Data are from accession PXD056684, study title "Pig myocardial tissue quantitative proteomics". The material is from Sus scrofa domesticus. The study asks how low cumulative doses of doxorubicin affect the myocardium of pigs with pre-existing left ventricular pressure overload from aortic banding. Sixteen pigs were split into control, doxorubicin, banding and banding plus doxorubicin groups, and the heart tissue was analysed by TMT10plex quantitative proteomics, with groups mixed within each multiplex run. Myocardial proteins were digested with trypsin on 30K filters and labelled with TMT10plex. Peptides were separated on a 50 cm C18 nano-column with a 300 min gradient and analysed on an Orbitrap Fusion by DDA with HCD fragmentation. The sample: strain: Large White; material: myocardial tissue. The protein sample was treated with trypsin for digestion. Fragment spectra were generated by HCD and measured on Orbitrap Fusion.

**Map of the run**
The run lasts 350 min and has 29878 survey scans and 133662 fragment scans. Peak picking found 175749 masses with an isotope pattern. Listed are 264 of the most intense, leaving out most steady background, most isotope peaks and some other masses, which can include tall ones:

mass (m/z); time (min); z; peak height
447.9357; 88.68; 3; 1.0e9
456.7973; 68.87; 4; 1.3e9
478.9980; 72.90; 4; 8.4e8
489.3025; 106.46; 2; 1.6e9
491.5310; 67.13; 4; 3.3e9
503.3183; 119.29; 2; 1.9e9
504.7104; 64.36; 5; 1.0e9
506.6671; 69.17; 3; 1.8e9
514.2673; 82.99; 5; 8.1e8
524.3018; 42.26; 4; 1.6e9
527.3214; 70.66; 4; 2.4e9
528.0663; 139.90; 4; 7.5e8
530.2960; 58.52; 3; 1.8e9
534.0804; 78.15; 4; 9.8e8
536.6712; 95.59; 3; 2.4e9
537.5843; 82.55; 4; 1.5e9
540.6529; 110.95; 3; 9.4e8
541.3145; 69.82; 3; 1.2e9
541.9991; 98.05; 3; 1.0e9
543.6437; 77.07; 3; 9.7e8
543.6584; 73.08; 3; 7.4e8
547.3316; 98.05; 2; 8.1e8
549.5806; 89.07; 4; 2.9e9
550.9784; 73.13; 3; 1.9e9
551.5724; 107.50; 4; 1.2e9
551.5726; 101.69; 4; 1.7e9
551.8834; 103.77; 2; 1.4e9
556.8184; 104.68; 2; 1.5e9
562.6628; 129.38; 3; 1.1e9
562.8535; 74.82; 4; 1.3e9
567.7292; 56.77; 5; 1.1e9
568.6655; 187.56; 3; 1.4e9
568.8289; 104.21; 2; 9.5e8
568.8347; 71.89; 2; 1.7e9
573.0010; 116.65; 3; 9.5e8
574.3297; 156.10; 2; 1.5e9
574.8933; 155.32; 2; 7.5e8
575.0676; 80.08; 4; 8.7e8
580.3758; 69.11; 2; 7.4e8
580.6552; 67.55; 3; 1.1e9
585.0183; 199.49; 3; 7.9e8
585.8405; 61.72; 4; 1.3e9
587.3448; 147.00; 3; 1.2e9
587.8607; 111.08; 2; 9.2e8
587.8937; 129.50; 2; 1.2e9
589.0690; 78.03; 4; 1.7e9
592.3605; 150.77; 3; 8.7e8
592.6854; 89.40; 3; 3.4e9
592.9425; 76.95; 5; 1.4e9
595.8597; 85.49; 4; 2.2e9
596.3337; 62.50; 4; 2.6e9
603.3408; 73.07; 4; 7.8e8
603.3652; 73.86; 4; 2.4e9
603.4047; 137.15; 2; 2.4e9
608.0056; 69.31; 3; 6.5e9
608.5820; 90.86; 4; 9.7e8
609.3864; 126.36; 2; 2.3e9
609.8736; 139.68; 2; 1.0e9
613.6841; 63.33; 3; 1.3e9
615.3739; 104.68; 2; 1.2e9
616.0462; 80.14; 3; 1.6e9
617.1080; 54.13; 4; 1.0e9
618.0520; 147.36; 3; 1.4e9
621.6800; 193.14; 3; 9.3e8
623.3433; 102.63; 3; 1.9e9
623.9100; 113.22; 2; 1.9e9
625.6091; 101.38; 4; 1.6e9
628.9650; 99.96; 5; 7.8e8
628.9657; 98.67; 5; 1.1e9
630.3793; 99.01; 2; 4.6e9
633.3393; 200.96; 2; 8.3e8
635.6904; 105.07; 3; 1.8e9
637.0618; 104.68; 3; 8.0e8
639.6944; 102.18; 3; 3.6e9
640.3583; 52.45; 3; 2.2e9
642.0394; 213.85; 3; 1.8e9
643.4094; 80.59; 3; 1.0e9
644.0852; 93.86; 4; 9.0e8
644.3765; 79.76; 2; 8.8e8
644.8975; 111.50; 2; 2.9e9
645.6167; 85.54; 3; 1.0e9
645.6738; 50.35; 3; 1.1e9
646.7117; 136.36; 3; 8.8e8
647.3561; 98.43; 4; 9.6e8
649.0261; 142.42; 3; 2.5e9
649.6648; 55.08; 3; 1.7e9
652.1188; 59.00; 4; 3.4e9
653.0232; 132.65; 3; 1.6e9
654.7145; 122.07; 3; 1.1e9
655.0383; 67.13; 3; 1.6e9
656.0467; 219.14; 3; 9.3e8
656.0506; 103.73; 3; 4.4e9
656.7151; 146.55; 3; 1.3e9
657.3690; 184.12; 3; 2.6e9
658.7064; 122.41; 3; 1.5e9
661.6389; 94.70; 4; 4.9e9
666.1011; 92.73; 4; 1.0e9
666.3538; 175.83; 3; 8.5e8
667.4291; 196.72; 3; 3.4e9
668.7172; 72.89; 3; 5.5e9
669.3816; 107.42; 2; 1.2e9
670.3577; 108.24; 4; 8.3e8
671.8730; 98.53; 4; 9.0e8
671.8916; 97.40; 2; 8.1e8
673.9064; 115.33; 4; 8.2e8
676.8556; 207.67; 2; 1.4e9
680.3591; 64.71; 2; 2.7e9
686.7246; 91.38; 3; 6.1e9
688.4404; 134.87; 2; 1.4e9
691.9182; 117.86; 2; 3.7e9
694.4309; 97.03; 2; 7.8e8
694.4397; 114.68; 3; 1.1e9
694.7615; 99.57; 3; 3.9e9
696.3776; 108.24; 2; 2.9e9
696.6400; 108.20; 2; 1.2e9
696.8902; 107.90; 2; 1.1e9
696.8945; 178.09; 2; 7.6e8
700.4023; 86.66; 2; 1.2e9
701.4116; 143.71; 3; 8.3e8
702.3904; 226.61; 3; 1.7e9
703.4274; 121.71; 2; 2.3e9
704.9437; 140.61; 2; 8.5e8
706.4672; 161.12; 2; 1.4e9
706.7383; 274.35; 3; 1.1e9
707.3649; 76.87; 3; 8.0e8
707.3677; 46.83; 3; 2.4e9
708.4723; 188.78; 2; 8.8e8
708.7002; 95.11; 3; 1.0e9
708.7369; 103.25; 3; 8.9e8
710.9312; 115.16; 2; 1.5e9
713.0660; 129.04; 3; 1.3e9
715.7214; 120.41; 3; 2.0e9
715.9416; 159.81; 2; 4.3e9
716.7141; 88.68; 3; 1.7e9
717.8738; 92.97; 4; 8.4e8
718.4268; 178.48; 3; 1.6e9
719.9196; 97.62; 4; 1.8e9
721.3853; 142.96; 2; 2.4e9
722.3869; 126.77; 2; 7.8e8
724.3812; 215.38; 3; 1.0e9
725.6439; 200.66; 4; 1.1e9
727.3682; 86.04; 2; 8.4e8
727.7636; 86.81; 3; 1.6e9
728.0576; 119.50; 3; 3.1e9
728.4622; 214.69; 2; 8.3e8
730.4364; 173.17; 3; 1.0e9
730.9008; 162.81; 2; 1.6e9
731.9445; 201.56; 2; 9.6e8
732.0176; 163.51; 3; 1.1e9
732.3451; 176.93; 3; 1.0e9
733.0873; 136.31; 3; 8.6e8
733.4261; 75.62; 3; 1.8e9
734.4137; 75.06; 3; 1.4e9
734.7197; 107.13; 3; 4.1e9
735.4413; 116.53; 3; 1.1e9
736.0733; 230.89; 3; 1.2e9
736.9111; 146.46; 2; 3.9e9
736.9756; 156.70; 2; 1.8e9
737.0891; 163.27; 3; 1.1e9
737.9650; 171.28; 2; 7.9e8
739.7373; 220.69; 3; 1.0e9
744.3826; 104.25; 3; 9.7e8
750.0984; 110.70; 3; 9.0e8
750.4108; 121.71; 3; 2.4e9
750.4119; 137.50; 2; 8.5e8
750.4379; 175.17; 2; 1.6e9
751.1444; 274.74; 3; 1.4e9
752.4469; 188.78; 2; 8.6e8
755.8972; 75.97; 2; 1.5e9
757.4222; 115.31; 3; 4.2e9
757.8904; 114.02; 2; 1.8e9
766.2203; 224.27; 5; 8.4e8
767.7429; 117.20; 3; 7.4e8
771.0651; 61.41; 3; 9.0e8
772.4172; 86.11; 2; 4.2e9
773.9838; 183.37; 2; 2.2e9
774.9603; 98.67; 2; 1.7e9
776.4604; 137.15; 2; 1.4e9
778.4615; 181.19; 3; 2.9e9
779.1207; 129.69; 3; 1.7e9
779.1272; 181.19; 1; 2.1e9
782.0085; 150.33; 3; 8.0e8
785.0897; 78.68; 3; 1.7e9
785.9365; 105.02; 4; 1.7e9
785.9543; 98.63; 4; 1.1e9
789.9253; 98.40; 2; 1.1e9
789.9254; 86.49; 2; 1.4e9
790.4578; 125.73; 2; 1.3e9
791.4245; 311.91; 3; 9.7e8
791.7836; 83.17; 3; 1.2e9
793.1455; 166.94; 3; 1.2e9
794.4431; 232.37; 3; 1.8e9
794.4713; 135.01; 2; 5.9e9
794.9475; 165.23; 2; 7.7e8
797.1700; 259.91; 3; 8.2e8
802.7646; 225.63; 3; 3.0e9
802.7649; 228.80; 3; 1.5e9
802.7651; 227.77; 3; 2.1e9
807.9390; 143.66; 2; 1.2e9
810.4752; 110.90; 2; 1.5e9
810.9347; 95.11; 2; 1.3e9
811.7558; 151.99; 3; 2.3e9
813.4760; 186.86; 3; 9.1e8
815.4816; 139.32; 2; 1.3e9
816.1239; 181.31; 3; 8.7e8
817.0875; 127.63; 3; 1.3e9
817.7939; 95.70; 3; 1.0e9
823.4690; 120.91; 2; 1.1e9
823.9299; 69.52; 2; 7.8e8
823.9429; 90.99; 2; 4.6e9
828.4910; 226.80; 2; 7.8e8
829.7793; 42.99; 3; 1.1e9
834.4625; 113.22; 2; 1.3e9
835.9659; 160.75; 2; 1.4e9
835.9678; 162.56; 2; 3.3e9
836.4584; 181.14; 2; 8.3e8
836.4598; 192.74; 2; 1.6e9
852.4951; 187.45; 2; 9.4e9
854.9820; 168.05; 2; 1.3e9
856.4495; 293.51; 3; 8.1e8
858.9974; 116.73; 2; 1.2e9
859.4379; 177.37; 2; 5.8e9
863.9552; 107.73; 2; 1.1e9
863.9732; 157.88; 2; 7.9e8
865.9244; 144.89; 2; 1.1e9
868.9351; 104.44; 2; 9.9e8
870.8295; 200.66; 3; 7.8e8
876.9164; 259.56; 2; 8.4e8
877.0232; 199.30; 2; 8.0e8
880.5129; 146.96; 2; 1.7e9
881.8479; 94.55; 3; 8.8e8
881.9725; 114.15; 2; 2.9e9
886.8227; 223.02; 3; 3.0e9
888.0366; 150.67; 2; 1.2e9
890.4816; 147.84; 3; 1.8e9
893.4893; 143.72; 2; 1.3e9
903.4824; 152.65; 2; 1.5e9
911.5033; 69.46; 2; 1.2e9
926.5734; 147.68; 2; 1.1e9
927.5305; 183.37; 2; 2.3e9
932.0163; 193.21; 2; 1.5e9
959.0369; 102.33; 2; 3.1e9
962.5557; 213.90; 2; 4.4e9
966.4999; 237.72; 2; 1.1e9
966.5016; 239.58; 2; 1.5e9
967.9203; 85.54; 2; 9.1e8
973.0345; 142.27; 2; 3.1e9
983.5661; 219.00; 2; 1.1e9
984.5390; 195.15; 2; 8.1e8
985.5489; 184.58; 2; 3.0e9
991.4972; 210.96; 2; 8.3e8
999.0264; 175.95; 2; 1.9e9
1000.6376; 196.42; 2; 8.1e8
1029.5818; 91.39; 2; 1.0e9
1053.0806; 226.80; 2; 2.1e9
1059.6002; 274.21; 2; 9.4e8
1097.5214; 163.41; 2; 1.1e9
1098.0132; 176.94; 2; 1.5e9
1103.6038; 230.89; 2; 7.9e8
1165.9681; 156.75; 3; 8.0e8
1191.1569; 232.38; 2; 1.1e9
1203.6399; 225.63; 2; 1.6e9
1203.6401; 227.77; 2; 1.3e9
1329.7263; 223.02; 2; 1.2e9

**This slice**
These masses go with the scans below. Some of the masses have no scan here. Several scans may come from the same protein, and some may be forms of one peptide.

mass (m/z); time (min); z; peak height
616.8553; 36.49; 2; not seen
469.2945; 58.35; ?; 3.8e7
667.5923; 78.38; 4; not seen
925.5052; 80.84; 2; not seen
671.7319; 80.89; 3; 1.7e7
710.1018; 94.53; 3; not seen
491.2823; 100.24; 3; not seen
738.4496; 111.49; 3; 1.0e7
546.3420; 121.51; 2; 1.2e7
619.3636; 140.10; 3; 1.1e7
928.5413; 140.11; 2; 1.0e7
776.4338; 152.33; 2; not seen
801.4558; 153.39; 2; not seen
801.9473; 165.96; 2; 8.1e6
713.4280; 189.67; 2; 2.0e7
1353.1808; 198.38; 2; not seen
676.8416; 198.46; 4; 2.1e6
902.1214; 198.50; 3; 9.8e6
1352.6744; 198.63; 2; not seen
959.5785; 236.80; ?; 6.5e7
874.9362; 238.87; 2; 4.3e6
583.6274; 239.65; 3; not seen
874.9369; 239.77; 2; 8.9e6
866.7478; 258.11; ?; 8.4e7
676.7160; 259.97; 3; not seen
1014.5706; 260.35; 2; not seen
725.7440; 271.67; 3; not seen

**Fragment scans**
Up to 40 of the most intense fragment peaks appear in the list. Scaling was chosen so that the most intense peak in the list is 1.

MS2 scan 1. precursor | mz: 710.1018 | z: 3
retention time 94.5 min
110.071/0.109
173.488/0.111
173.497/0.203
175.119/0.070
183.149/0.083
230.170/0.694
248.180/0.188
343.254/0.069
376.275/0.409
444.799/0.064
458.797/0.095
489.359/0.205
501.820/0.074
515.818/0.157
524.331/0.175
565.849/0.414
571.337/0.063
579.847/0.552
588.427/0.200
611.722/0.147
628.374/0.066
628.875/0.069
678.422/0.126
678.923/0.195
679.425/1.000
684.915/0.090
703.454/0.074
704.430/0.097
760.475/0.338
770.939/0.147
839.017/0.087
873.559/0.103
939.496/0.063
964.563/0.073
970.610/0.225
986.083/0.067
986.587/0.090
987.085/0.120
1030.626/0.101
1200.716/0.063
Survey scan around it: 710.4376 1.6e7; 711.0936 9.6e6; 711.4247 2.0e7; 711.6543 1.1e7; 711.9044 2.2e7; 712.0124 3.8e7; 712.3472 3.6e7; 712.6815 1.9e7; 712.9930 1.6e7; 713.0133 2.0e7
ID: [TMT6plex]-LK[TMT6plex]SENQPIGDVLK[TMT6plex], probability 0.99
Marked peaks: tag ion = 230.170, b1 = 343.254, y1 = 376.275, b4^2 = 458.797, y2 = 489.359, b5^2 = 515.818, b6-NH3^2 = 571.337, b6^2 = 579.847, y3 = 588.427, b7^2 = 628.374, b7^2 iso1 = 628.875, b8^2 = 684.915, y4 = 703.454, prec-NH3^3 = 704.430, y5 = 760.475, b10^2 = 770.939, y6 = 873.559, y7 = 970.610, b5 = 1030.626

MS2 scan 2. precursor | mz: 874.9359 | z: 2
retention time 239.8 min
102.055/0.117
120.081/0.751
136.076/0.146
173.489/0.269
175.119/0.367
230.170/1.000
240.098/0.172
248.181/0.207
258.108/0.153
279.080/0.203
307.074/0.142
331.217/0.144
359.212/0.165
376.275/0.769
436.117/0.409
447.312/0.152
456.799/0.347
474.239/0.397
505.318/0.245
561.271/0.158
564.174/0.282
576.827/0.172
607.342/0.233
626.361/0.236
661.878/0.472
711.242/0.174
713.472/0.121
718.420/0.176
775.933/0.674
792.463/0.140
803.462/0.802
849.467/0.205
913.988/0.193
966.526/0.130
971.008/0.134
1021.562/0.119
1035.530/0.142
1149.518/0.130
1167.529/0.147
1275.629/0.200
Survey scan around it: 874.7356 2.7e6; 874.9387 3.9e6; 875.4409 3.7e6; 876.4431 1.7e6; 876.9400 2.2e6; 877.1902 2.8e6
ID: [TMT6plex]-EDSLSDFGSFFLR, probability 0.90
Marked peaks: imm. E = 102.055, imm. F = 120.081, y1 = 175.119, tag ion = 230.170, a1 = 331.217, b1 = 359.212, b2 = 474.239, b3 = 561.271, b9-H2O = 1149.518, b9 = 1167.529, y11 = 1275.629

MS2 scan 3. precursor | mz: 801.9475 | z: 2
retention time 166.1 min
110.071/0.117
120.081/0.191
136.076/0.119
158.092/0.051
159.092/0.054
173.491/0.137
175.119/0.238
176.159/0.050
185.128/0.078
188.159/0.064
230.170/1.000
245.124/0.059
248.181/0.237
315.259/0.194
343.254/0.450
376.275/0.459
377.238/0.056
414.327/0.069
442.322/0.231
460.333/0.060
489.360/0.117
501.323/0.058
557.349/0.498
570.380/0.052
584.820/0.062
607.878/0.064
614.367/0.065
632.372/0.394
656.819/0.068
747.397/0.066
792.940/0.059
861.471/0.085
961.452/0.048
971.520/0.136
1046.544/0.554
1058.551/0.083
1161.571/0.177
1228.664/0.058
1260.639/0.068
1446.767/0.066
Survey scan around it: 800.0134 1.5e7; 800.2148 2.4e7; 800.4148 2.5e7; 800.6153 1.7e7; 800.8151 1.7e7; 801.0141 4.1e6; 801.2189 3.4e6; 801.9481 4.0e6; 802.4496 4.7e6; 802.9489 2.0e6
ID: [TMT6plex]-LVN[Deamidated]GLEDSIGLSR, probability 0.99
Marked peaks: y1-NH3 = 158.092, y1 = 175.119, tag ion = 230.170, y2-NH3 = 245.124, a1 = 315.259, b1 = 343.254, a2 = 414.327, b2 = 442.322, b3 = 557.349, b4 = 614.367, y6 = 632.372, y7 = 747.397, prec-H2O^2 = 792.940, b7 = 971.520, y10 = 1046.544, b8 = 1058.551, y11 = 1161.571, b10 = 1228.664, y12 = 1260.639

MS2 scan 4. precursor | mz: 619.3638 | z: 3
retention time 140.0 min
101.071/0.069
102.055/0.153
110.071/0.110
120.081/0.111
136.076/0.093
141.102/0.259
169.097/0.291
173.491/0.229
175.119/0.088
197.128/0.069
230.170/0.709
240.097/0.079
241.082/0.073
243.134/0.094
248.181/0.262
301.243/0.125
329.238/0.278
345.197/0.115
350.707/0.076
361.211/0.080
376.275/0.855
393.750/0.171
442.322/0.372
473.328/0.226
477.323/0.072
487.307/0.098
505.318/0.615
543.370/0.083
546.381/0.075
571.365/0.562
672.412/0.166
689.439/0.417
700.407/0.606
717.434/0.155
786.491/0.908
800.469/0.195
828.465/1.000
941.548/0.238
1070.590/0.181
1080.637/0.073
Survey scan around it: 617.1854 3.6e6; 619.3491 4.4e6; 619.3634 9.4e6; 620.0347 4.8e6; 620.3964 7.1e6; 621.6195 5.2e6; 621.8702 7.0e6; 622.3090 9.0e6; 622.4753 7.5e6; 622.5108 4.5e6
ID: [TMT6plex]-VIEEQLEPALEK[TMT6plex], probability 0.99
Marked peaks: imm. Q = 101.071, imm. E = 102.055, internal-PA-CO = 141.102, internal-PA = 169.097, tag ion = 230.170, internal-IE = 243.134, a1 = 301.243, b1 = 329.238, y1 = 376.275, y5^2 = 393.750, b2 = 442.322, y2-H2O = 487.307, y2 = 505.318, a3 = 543.370, b3 = 571.365, y4-NH3 = 672.412, y4 = 689.439, b4 = 700.407, y5 = 786.491, a5 = 800.469, b5 = 828.465, b6 = 941.548, b7 = 1070.590

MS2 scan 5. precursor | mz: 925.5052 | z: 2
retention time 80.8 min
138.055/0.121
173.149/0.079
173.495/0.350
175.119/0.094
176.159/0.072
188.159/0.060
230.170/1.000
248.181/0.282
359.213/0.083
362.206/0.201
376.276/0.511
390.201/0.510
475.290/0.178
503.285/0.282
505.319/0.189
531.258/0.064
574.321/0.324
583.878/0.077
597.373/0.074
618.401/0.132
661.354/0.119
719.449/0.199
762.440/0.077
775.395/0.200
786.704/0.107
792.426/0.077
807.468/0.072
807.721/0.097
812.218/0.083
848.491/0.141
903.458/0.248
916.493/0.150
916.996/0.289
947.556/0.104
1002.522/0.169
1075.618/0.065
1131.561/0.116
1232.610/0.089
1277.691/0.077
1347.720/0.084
ID: [TMT6plex]-C[Carbamidomethyl]IASNQVETLEK[TMT6plex], probability 0.99
Marked peaks: tag ion = 230.170, a1 = 362.206, y1 = 376.276, b1 = 390.201, a2 = 475.290, b2 = 503.285, y2 = 505.319, b3 = 574.321, y3 = 618.401, b4 = 661.354, y4 = 719.449, b5 = 775.395, y5 = 848.491, b6 = 903.458, prec-H2O^2 = 916.493, prec-NH3^2 = 916.996, y6 = 947.556, b7 = 1002.522, y7 = 1075.618, b8 = 1131.561, b9 = 1232.610, y10 = 1347.720

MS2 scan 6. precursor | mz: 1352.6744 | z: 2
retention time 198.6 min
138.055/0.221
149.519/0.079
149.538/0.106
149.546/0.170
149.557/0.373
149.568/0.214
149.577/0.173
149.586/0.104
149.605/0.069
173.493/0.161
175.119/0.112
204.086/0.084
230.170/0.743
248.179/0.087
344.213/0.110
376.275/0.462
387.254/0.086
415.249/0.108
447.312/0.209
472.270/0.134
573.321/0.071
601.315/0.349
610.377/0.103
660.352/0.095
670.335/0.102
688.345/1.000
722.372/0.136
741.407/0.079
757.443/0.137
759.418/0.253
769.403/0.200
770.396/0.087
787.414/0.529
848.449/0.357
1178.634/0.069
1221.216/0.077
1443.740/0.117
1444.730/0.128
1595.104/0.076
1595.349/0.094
ID: [TMT6plex]-NAGESVPFTEPPESFEFYAK[TMT6plex], probability 0.99
Marked peaks: tag ion = 230.170, b1 = 344.213, y1 = 376.275, a2 = 387.254, b2 = 415.249, y2 = 447.312, b3 = 472.270, a4 = 573.321, b4 = 601.315, y3 = 610.377, a5 = 660.352, b5-H2O = 670.335, b5 = 688.345, y10^2 = 722.372, y4 = 757.443, a6 = 759.418, b6-H2O = 769.403, b6 = 787.414, y10 = 1443.740

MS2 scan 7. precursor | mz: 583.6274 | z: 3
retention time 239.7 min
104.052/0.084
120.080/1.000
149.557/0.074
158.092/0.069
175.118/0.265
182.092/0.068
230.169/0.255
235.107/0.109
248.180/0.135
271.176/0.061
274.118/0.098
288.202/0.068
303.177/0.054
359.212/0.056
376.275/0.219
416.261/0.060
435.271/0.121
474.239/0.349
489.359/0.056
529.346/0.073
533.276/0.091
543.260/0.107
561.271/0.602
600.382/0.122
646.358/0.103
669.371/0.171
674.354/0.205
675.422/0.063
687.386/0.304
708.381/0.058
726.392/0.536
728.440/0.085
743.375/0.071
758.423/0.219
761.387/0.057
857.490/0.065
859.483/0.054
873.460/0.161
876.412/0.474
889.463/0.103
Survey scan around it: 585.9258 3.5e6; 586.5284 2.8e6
The same neutral mass as scan 2, in a different charge state and at about the same time. Recurring here: scan 2's b1, b2, b3 and y1.
ID: [TMT6plex]-EDSLSDFGSFFLR, probability 0.99
Marked peaks: imm. F = 120.080, y1-NH3 = 158.092, y1 = 175.118, tag ion = 230.169, internal-SF = 235.107, y2-NH3 = 271.176, y2 = 288.202, b1 = 359.212, y3 = 435.271, b2 = 474.239, a3 = 533.276, b3-H2O = 543.260, b3 = 561.271, a4 = 646.358, y5 = 669.371, b4 = 674.354, y6-H2O = 708.381, y6 = 726.392, b5-H2O = 743.375, b5 = 761.387, y7 = 873.460, b6 = 876.412

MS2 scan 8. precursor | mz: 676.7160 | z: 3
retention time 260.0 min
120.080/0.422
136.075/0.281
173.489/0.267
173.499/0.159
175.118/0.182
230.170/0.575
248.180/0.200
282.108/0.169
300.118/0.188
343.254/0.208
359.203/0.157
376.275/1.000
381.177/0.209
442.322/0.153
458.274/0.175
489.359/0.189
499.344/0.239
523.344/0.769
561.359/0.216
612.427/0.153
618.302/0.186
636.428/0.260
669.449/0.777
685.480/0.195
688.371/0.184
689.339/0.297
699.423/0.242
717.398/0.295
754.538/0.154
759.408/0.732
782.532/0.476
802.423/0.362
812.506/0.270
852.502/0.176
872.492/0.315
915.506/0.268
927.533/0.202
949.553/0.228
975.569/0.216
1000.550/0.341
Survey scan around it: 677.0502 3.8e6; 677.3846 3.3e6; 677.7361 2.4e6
ID: [TMT6plex]-LEDTALQILLAC[Carbamidomethyl]PVSR, probability 0.99
Marked peaks: y1 = 175.118, tag ion = 230.170, b1 = 343.254, y4 = 458.274, y5 = 618.302, b4 = 688.371, y6 = 689.339, b5 = 759.408, y7 = 802.423, b6 = 872.492, y8 = 915.506, b7 = 1000.550

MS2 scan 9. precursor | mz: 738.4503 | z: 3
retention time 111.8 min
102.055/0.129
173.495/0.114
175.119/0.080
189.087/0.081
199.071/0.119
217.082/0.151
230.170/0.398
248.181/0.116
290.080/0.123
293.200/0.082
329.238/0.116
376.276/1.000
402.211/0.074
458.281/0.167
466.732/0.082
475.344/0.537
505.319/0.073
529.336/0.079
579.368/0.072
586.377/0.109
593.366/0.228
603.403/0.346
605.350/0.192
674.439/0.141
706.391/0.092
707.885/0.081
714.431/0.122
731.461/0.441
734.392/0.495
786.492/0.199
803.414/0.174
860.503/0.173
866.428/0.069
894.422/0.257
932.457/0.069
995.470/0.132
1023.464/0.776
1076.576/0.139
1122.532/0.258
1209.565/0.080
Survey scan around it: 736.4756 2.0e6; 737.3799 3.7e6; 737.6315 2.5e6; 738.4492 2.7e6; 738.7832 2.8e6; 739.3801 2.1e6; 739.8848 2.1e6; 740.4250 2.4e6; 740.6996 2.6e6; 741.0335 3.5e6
Compared with scan 4, the neutral mass is about 357.26 Da heavier. The peaks in common include scan 4's y1, y2 and y5.
ID: [TMT6plex]-K[TMT6plex]VIEEQLEPALEK[TMT6plex], probability 0.98
Marked peaks: imm. E = 102.055, tag ion = 230.170, y1 = 376.276, y2 = 505.319, b5^2 = 529.336, b6^2 = 593.366, y10^2 = 707.885, b8^2 = 714.431, y5 = 786.492

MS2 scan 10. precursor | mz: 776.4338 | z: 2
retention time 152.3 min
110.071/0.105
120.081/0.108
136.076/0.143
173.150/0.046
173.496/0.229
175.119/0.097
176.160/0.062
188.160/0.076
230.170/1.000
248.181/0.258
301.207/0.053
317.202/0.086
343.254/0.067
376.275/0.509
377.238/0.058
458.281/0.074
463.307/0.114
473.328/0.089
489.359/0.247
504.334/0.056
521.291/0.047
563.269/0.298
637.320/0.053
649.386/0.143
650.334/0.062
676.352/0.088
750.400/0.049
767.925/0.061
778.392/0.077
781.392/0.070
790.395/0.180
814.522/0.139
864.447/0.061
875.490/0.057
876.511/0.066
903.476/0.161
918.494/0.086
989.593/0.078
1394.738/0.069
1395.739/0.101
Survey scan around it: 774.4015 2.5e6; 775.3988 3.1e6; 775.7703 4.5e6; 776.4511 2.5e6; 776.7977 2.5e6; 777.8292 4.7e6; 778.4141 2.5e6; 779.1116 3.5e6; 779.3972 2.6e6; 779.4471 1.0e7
ID: [TMT6plex]-SMDINLWSK[TMT6plex], probability 0.99
Marked peaks: tag ion = 230.170, b1 = 317.202, y1 = 376.275, y2 = 463.307, b3 = 563.269, y3 = 649.386, b4 = 676.352, prec-NH3^2 = 767.925, b5 = 790.395, a6 = 875.490, y5 = 876.511, b6 = 903.476, y6 = 989.593

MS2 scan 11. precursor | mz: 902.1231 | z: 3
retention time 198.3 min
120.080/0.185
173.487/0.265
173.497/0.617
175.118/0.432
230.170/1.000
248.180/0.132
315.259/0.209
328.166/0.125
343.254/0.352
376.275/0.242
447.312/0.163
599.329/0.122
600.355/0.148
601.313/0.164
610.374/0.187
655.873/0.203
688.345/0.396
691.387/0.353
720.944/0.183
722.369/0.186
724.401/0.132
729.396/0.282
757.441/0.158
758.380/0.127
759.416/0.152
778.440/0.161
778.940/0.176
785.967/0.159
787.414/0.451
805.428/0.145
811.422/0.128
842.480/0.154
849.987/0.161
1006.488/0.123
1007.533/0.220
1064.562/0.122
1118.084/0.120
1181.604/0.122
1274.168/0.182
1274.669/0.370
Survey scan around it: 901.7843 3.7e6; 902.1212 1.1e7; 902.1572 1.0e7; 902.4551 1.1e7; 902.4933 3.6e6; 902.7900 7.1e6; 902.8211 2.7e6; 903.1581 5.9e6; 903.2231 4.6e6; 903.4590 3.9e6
Same neutral mass as scan 6, at another charge and at about the same time. Recurring here: scan 6's b4, b5, b6, y1, y2, y3, y4 and y10^2.
ID: [TMT6plex]-NAGESVPFTEPPESFEFYAK[TMT6plex], probability 0.90
Marked peaks: imm. F = 120.080, tag ion = 230.170, y1 = 376.275, y2 = 447.312, b4 = 601.313, y3 = 610.374, b5 = 688.345, y10^2 = 722.369, y4 = 757.441, a6 = 759.416, b6 = 787.414
Probable co-eluting peptide: [TMT6plex]-LQEEIQLK[TMT6plex]EEAENNLAAFR, charge 3, m/z 901.82; its peaks: y1 = 175.118, b3 = 600.355, y6 = 691.387, b4 = 729.396, y7 = 805.428, b5 = 842.480

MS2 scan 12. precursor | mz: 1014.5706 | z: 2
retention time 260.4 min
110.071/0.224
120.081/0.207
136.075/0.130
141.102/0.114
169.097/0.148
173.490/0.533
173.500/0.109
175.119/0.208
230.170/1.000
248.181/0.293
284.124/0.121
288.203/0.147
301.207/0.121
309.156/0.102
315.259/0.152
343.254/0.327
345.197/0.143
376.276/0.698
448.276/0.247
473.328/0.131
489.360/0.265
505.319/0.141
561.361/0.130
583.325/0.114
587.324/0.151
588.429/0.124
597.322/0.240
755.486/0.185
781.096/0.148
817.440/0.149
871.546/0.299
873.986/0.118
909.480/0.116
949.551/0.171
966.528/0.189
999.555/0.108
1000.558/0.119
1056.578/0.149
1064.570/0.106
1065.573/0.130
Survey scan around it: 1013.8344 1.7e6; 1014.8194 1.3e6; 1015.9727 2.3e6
The same neutral mass as scan 8, in a different charge state and at about the same time. The peaks in common include that scan's b1, b7 and y1.
ID: [TMT6plex]-LEDTALQILLAC[Carbamidomethyl]PVSR, probability 0.90
Marked peaks: y1 = 175.119, tag ion = 230.170, a1 = 315.259, b1 = 343.254, b3 = 587.324, b7 = 1000.558

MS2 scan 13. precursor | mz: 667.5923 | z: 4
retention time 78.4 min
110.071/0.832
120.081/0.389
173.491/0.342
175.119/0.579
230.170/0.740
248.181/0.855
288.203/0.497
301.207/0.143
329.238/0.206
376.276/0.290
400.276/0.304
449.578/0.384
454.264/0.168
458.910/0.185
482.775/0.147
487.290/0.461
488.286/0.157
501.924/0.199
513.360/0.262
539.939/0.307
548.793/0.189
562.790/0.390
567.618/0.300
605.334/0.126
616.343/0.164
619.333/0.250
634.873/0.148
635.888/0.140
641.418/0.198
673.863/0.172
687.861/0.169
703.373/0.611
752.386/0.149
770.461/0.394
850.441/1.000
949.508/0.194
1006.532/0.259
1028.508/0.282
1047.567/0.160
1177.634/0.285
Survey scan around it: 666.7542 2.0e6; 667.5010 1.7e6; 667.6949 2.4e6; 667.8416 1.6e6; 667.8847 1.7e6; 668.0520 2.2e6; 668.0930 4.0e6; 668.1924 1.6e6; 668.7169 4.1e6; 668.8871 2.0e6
ID: [TMT6plex]-AVLQEHGC[Carbamidomethyl]LHENTVFSQAELR, probability 0.99
Marked peaks: imm. H = 110.071, imm. F = 120.081, y1 = 175.119, tag ion = 230.170, y2 = 288.203, b1 = 301.207, b2 = 400.276, b6^2 = 454.264, b10^3 = 458.910, b7^2 = 482.775, y4 = 488.286, b11^3 = 501.924, b3 = 513.360, b12^3 = 539.939, b8^2 = 562.790, y5 = 616.343, b9^2 = 619.333, b4 = 641.418, b10^2 = 687.861, y6 = 703.373, b11^2 = 752.386, b5 = 770.461, y7 = 850.441, y8 = 949.508

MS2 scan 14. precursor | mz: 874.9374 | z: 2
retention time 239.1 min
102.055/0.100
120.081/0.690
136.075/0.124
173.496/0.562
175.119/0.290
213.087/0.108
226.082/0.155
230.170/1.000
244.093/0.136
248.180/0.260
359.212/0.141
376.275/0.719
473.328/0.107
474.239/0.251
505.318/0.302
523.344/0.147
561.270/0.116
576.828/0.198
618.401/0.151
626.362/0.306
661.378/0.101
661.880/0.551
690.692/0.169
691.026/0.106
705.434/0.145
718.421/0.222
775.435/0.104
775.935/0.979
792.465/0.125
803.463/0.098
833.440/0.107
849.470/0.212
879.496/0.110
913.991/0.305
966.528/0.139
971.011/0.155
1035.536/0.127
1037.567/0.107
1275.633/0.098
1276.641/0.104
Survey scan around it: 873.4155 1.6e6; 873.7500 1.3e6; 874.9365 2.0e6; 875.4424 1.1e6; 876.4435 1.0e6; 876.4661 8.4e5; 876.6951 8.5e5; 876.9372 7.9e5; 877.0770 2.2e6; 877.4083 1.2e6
Same neutral mass as scan 7, in a different charge state. The peaks in common include that scan's b1, b2, b3 and y1.
ID: [TMT6plex]-EDSLSDFGSFFLR, probability 0.90
Marked peaks: imm. E = 102.055, imm. F = 120.081, y1 = 175.119, tag ion = 230.170, b1 = 359.212, b2 = 474.239, b3 = 561.270, y11 = 1275.633, y11 iso1 = 1276.641

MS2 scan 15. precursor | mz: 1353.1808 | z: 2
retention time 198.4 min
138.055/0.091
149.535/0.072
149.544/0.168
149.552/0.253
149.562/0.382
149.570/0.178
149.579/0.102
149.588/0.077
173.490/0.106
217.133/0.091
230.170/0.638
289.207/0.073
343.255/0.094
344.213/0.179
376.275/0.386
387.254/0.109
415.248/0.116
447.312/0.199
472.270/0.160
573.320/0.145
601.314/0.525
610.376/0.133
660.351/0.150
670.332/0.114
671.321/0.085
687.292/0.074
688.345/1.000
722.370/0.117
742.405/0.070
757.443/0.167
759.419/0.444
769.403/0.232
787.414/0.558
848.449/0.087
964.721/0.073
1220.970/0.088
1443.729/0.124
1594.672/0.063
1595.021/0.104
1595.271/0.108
ID: [TMT6plex]-NAGESVPFTEPPESFEFYAK[TMT6plex] selected as M+1, probability 0.99
Marked peaks: tag ion = 230.170, b1 = 344.213, y1 = 376.275, a2 = 387.254, b2 = 415.248, y2 = 447.312, b3 = 472.270, a4 = 573.320, b4 = 601.314, y3 = 610.376, a5 = 660.351, b5-H2O = 670.332, b5-NH3 = 671.321, internal-PPESFE = 687.292, b5 = 688.345, y10^2 = 722.370, y4 = 757.443, a6 = 759.419, b6-H2O = 769.403, b6 = 787.414, y10 = 1443.729

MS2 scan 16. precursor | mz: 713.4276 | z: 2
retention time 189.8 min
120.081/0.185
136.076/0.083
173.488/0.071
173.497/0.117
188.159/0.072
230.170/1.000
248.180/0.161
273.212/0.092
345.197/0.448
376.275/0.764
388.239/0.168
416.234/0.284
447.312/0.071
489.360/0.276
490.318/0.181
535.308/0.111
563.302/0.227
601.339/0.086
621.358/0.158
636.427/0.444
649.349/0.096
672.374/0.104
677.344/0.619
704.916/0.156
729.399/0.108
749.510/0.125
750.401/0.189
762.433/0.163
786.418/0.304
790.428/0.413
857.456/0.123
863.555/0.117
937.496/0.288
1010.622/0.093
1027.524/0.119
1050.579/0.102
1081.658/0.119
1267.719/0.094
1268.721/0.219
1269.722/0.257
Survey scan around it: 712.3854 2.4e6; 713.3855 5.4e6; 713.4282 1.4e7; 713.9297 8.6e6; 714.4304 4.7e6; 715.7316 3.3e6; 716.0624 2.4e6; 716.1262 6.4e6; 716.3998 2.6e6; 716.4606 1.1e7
ID: [TMT6plex]-DAFNIFLK[TMT6plex], probability 0.99
Marked peaks: imm. F = 120.081, tag ion = 230.170, b1 = 345.197, y1 = 376.275, a2 = 388.239, b2 = 416.234, y2 = 489.360, a3 = 535.308, b3 = 563.302, y3 = 636.427, a4 = 649.349, b4 = 677.344, prec-NH3^2 = 704.916, y4 = 749.510, a5 = 762.433, b5 = 790.428, y5 = 863.555, b6 = 937.496, y6 = 1010.622, b7 = 1050.579, y7 = 1081.658

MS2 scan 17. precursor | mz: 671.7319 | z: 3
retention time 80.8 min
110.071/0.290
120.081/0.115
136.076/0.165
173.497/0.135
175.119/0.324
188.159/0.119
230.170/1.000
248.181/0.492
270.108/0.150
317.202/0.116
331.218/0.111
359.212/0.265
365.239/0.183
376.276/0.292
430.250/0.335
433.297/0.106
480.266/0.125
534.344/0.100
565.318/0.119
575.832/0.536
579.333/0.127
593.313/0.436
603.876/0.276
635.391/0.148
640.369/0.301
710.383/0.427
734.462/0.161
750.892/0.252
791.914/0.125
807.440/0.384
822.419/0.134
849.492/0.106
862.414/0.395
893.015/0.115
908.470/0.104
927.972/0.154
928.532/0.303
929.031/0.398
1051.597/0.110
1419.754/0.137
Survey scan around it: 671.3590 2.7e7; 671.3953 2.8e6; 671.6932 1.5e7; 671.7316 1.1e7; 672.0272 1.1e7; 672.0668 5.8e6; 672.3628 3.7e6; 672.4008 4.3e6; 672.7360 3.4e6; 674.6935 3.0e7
ID: [TMT6plex]-SYVLDK[TMT6plex]DVTSAK[TMT6plex], probability 0.99
Marked peaks: imm. Y = 136.076, tag ion = 230.170, b1 = 317.202, y1 = 376.276, b2 = 480.266, y3 = 534.344, b3 = 579.333, y7^2 = 603.876, y4 = 635.391, b7^2 = 640.369, y5 = 734.462, b5 = 807.440, y6 = 849.492

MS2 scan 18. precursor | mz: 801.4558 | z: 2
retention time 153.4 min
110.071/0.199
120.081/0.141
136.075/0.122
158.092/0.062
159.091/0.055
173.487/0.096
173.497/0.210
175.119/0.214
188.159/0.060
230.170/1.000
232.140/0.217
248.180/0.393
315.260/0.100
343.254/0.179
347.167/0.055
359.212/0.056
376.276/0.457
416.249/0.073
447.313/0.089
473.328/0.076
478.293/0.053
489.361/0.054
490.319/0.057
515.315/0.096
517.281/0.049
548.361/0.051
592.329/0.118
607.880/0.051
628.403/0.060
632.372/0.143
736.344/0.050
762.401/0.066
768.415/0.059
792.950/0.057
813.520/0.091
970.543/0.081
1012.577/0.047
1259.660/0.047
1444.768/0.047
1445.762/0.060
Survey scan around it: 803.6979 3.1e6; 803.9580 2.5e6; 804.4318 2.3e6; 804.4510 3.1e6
Compared with scan 3, the neutral mass is about 0.98 Da lighter. The peaks in common include scan 3's b1, y1 and y6. Moved by the same mass: scan 3's b7 to 970.543, y12 to 1259.660.
ID: [TMT6plex]-LVNGLEDSIGLSR, probability 0.90
Marked peaks: y1-NH3 = 158.092, y1 = 175.119, tag ion = 230.170, a1 = 315.260, b1 = 343.254, y6 = 632.372, prec-NH3^2 = 792.950, b7 = 970.543, y12 = 1259.660

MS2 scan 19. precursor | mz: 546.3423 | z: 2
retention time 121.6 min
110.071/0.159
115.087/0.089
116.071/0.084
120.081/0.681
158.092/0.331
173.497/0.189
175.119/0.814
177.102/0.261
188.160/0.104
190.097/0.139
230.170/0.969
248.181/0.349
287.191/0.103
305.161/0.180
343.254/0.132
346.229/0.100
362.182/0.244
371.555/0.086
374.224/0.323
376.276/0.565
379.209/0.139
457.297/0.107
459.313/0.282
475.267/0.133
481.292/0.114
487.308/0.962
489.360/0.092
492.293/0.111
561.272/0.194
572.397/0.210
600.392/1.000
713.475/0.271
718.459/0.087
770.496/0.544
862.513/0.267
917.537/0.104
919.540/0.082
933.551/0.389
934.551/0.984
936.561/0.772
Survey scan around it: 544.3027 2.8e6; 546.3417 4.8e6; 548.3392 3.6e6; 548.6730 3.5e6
ID: [TMT6plex]-GSLILGFR, probability 0.99
Marked peaks: imm. F = 120.081, y1-NH3 = 158.092, y1 = 175.119, tag ion = 230.170, b1 = 287.191, y2-NH3 = 305.161, a2 = 346.229, y3-NH3 = 362.182, b2 = 374.224, y3 = 379.209, a3 = 459.313, y4-NH3 = 475.267, b3 = 487.308, y4 = 492.293, a4 = 572.397, b4 = 600.392, b5 = 713.475, y6 = 718.459, b6 = 770.496

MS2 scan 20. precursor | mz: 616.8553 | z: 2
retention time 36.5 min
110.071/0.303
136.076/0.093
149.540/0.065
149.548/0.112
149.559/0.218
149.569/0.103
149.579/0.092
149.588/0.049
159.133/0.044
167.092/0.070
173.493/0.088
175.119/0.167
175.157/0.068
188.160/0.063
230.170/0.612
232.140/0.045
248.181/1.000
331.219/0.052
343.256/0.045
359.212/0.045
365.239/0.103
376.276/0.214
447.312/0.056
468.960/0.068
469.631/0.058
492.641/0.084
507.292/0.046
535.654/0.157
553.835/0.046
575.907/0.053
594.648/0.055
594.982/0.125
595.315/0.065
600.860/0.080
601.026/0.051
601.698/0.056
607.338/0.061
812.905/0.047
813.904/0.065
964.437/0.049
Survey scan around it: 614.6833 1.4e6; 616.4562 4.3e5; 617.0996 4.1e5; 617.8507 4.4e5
ID: no peptide assigned

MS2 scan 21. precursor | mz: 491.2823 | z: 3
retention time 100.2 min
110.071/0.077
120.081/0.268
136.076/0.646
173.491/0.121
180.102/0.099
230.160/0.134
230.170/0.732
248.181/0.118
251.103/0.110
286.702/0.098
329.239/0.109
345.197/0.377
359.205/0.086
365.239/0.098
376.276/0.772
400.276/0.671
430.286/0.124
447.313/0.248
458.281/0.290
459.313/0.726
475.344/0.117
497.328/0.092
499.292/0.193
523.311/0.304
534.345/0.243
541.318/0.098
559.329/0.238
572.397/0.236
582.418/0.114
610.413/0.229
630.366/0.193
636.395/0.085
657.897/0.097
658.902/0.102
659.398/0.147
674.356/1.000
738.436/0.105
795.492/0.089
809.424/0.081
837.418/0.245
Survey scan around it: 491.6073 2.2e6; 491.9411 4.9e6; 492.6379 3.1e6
ID: [TMT6plex]-TALDLEQIPSR, probability 0.60
Marked peaks: y3^2 = 180.102, tag ion = 230.170, y3 = 359.205, b3-H2O = 497.328, b4 = 630.366

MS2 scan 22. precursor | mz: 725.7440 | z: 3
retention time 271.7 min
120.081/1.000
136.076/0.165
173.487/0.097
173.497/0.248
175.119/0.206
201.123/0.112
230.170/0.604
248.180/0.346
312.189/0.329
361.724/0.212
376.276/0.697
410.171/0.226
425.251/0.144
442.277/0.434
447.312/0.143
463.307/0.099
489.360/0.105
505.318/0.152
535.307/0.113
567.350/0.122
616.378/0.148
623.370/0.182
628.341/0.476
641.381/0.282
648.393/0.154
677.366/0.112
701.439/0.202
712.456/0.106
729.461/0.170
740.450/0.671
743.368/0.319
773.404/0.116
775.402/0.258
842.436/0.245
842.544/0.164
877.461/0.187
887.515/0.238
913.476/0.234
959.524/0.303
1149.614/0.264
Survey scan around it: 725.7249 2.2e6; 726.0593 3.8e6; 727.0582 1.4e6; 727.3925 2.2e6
ID: [TMT6plex]-GFTLNDAANSLLIITQVR, probability 0.90
Marked peaks: imm. F = 120.081, y1 = 175.119, tag ion = 230.170, b3 = 535.307, y5 = 616.378, y12-NH3^2 = 641.381, b4 = 648.393, y6 = 729.461, y7 = 842.544, b6 = 877.461
Probable co-eluting peptide: [TMT6plex]-VNPTVFFDIAVDGEPLGR, charge 3, m/z 725.73; its peaks: y4 = 442.277, y6 = 628.341, b5 = 740.450, y7 = 743.368, y8 = 842.436, b6 = 887.515, y9 = 913.476, b8 = 1149.614

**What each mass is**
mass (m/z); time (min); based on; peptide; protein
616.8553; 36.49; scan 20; unassigned; -
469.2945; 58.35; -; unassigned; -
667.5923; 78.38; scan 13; [TMT6plex]-AVLQEHGC[Carbamidomethyl]LHENTVFSQAELR; Leucine-rich PPR motif-containing protein, mitochondrial (A0A480RSX2)
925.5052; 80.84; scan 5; [TMT6plex]-C[Carbamidomethyl]IASNQVETLEK[TMT6plex]; Leucine-rich PPR motif-containing protein, mitochondrial (A0A480RSX2)
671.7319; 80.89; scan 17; [TMT6plex]-SYVLDK[TMT6plex]DVTSAK[TMT6plex]; Leucine-rich PPR motif-containing protein, mitochondrial (A0A480RSX2)
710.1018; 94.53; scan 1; [TMT6plex]-LK[TMT6plex]SENQPIGDVLK[TMT6plex]; Leucine-rich PPR motif-containing protein, mitochondrial (A0A480RSX2)
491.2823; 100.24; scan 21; [TMT6plex]-TALDLEQIPSR (uncertain); Leucine-rich PPR motif-containing protein, mitochondrial (A0A480RSX2), if the peptide is right
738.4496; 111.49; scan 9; [TMT6plex]-K[TMT6plex]VIEEQLEPALEK[TMT6plex]; Leucine-rich PPR motif-containing protein, mitochondrial (A0A480RSX2)
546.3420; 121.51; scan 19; [TMT6plex]-GSLILGFR; Leucine-rich PPR motif-containing protein, mitochondrial (A0A480RSX2)
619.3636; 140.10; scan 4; [TMT6plex]-VIEEQLEPALEK[TMT6plex]; Leucine-rich PPR motif-containing protein, mitochondrial (A0A480RSX2)
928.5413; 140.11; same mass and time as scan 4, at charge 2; [TMT6plex]-VIEEQLEPALEK[TMT6plex]; Leucine-rich PPR motif-containing protein, mitochondrial (A0A480RSX2)
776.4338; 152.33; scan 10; [TMT6plex]-SMDINLWSK[TMT6plex]; Leucine-rich PPR motif-containing protein, mitochondrial (A0A480RSX2)
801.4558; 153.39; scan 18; [TMT6plex]-LVNGLEDSIGLSR; Leucine-rich PPR motif-containing protein, mitochondrial (A0A480RSX2)
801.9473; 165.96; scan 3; [TMT6plex]-LVN[Deamidated]GLEDSIGLSR; Leucine-rich PPR motif-containing protein, mitochondrial (A0A480RSX2)
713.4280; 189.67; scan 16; [TMT6plex]-DAFNIFLK[TMT6plex]; Leucine-rich PPR motif-containing protein, mitochondrial (A0A480RSX2)
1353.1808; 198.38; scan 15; [TMT6plex]-NAGESVPFTEPPESFEFYAK[TMT6plex] selected as M+1; Leucine-rich PPR motif-containing protein, mitochondrial (A0A480RSX2)
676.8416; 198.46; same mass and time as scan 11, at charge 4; [TMT6plex]-NAGESVPFTEPPESFEFYAK[TMT6plex]; Leucine-rich PPR motif-containing protein, mitochondrial (A0A480RSX2)
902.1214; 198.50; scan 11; [TMT6plex]-NAGESVPFTEPPESFEFYAK[TMT6plex]; Leucine-rich PPR motif-containing protein, mitochondrial (A0A480RSX2)
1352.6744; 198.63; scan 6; [TMT6plex]-NAGESVPFTEPPESFEFYAK[TMT6plex]; Leucine-rich PPR motif-containing protein, mitochondrial (A0A480RSX2)
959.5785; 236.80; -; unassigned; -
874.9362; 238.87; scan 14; [TMT6plex]-EDSLSDFGSFFLR; Leucine-rich PPR motif-containing protein, mitochondrial (A0A480RSX2)
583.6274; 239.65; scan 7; [TMT6plex]-EDSLSDFGSFFLR; Leucine-rich PPR motif-containing protein, mitochondrial (A0A480RSX2)
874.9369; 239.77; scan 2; [TMT6plex]-EDSLSDFGSFFLR; Leucine-rich PPR motif-containing protein, mitochondrial (A0A480RSX2)
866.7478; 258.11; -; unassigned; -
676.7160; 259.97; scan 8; [TMT6plex]-LEDTALQILLAC[Carbamidomethyl]PVSR; Leucine-rich PPR motif-containing protein, mitochondrial (A0A480RSX2)
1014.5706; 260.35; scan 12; [TMT6plex]-LEDTALQILLAC[Carbamidomethyl]PVSR; Leucine-rich PPR motif-containing protein, mitochondrial (A0A480RSX2)
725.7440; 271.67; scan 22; [TMT6plex]-GFTLNDAANSLLIITQVR; Leucine-rich PPR motif-containing protein, mitochondrial (A0A480RSX2)

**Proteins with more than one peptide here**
- Scans 1, 2, 3, 4, 5, 6, 7, 8, 9, 10, 11, 12, 13, 14, 15, 16, 17, 18, 19 and 22: 14 peptides of Leucine-rich PPR motif-containing protein, mitochondrial (A0A480RSX2). These scans cover residues 351-379, 494-514, 543-550, 552-560, 672-684, 931-942, 1050-1057, 1099-1116, 1164-1176, 1224-1236, 1327-1338 and 1365-1384 of its 1394 residues. Scan 21 may belong here too.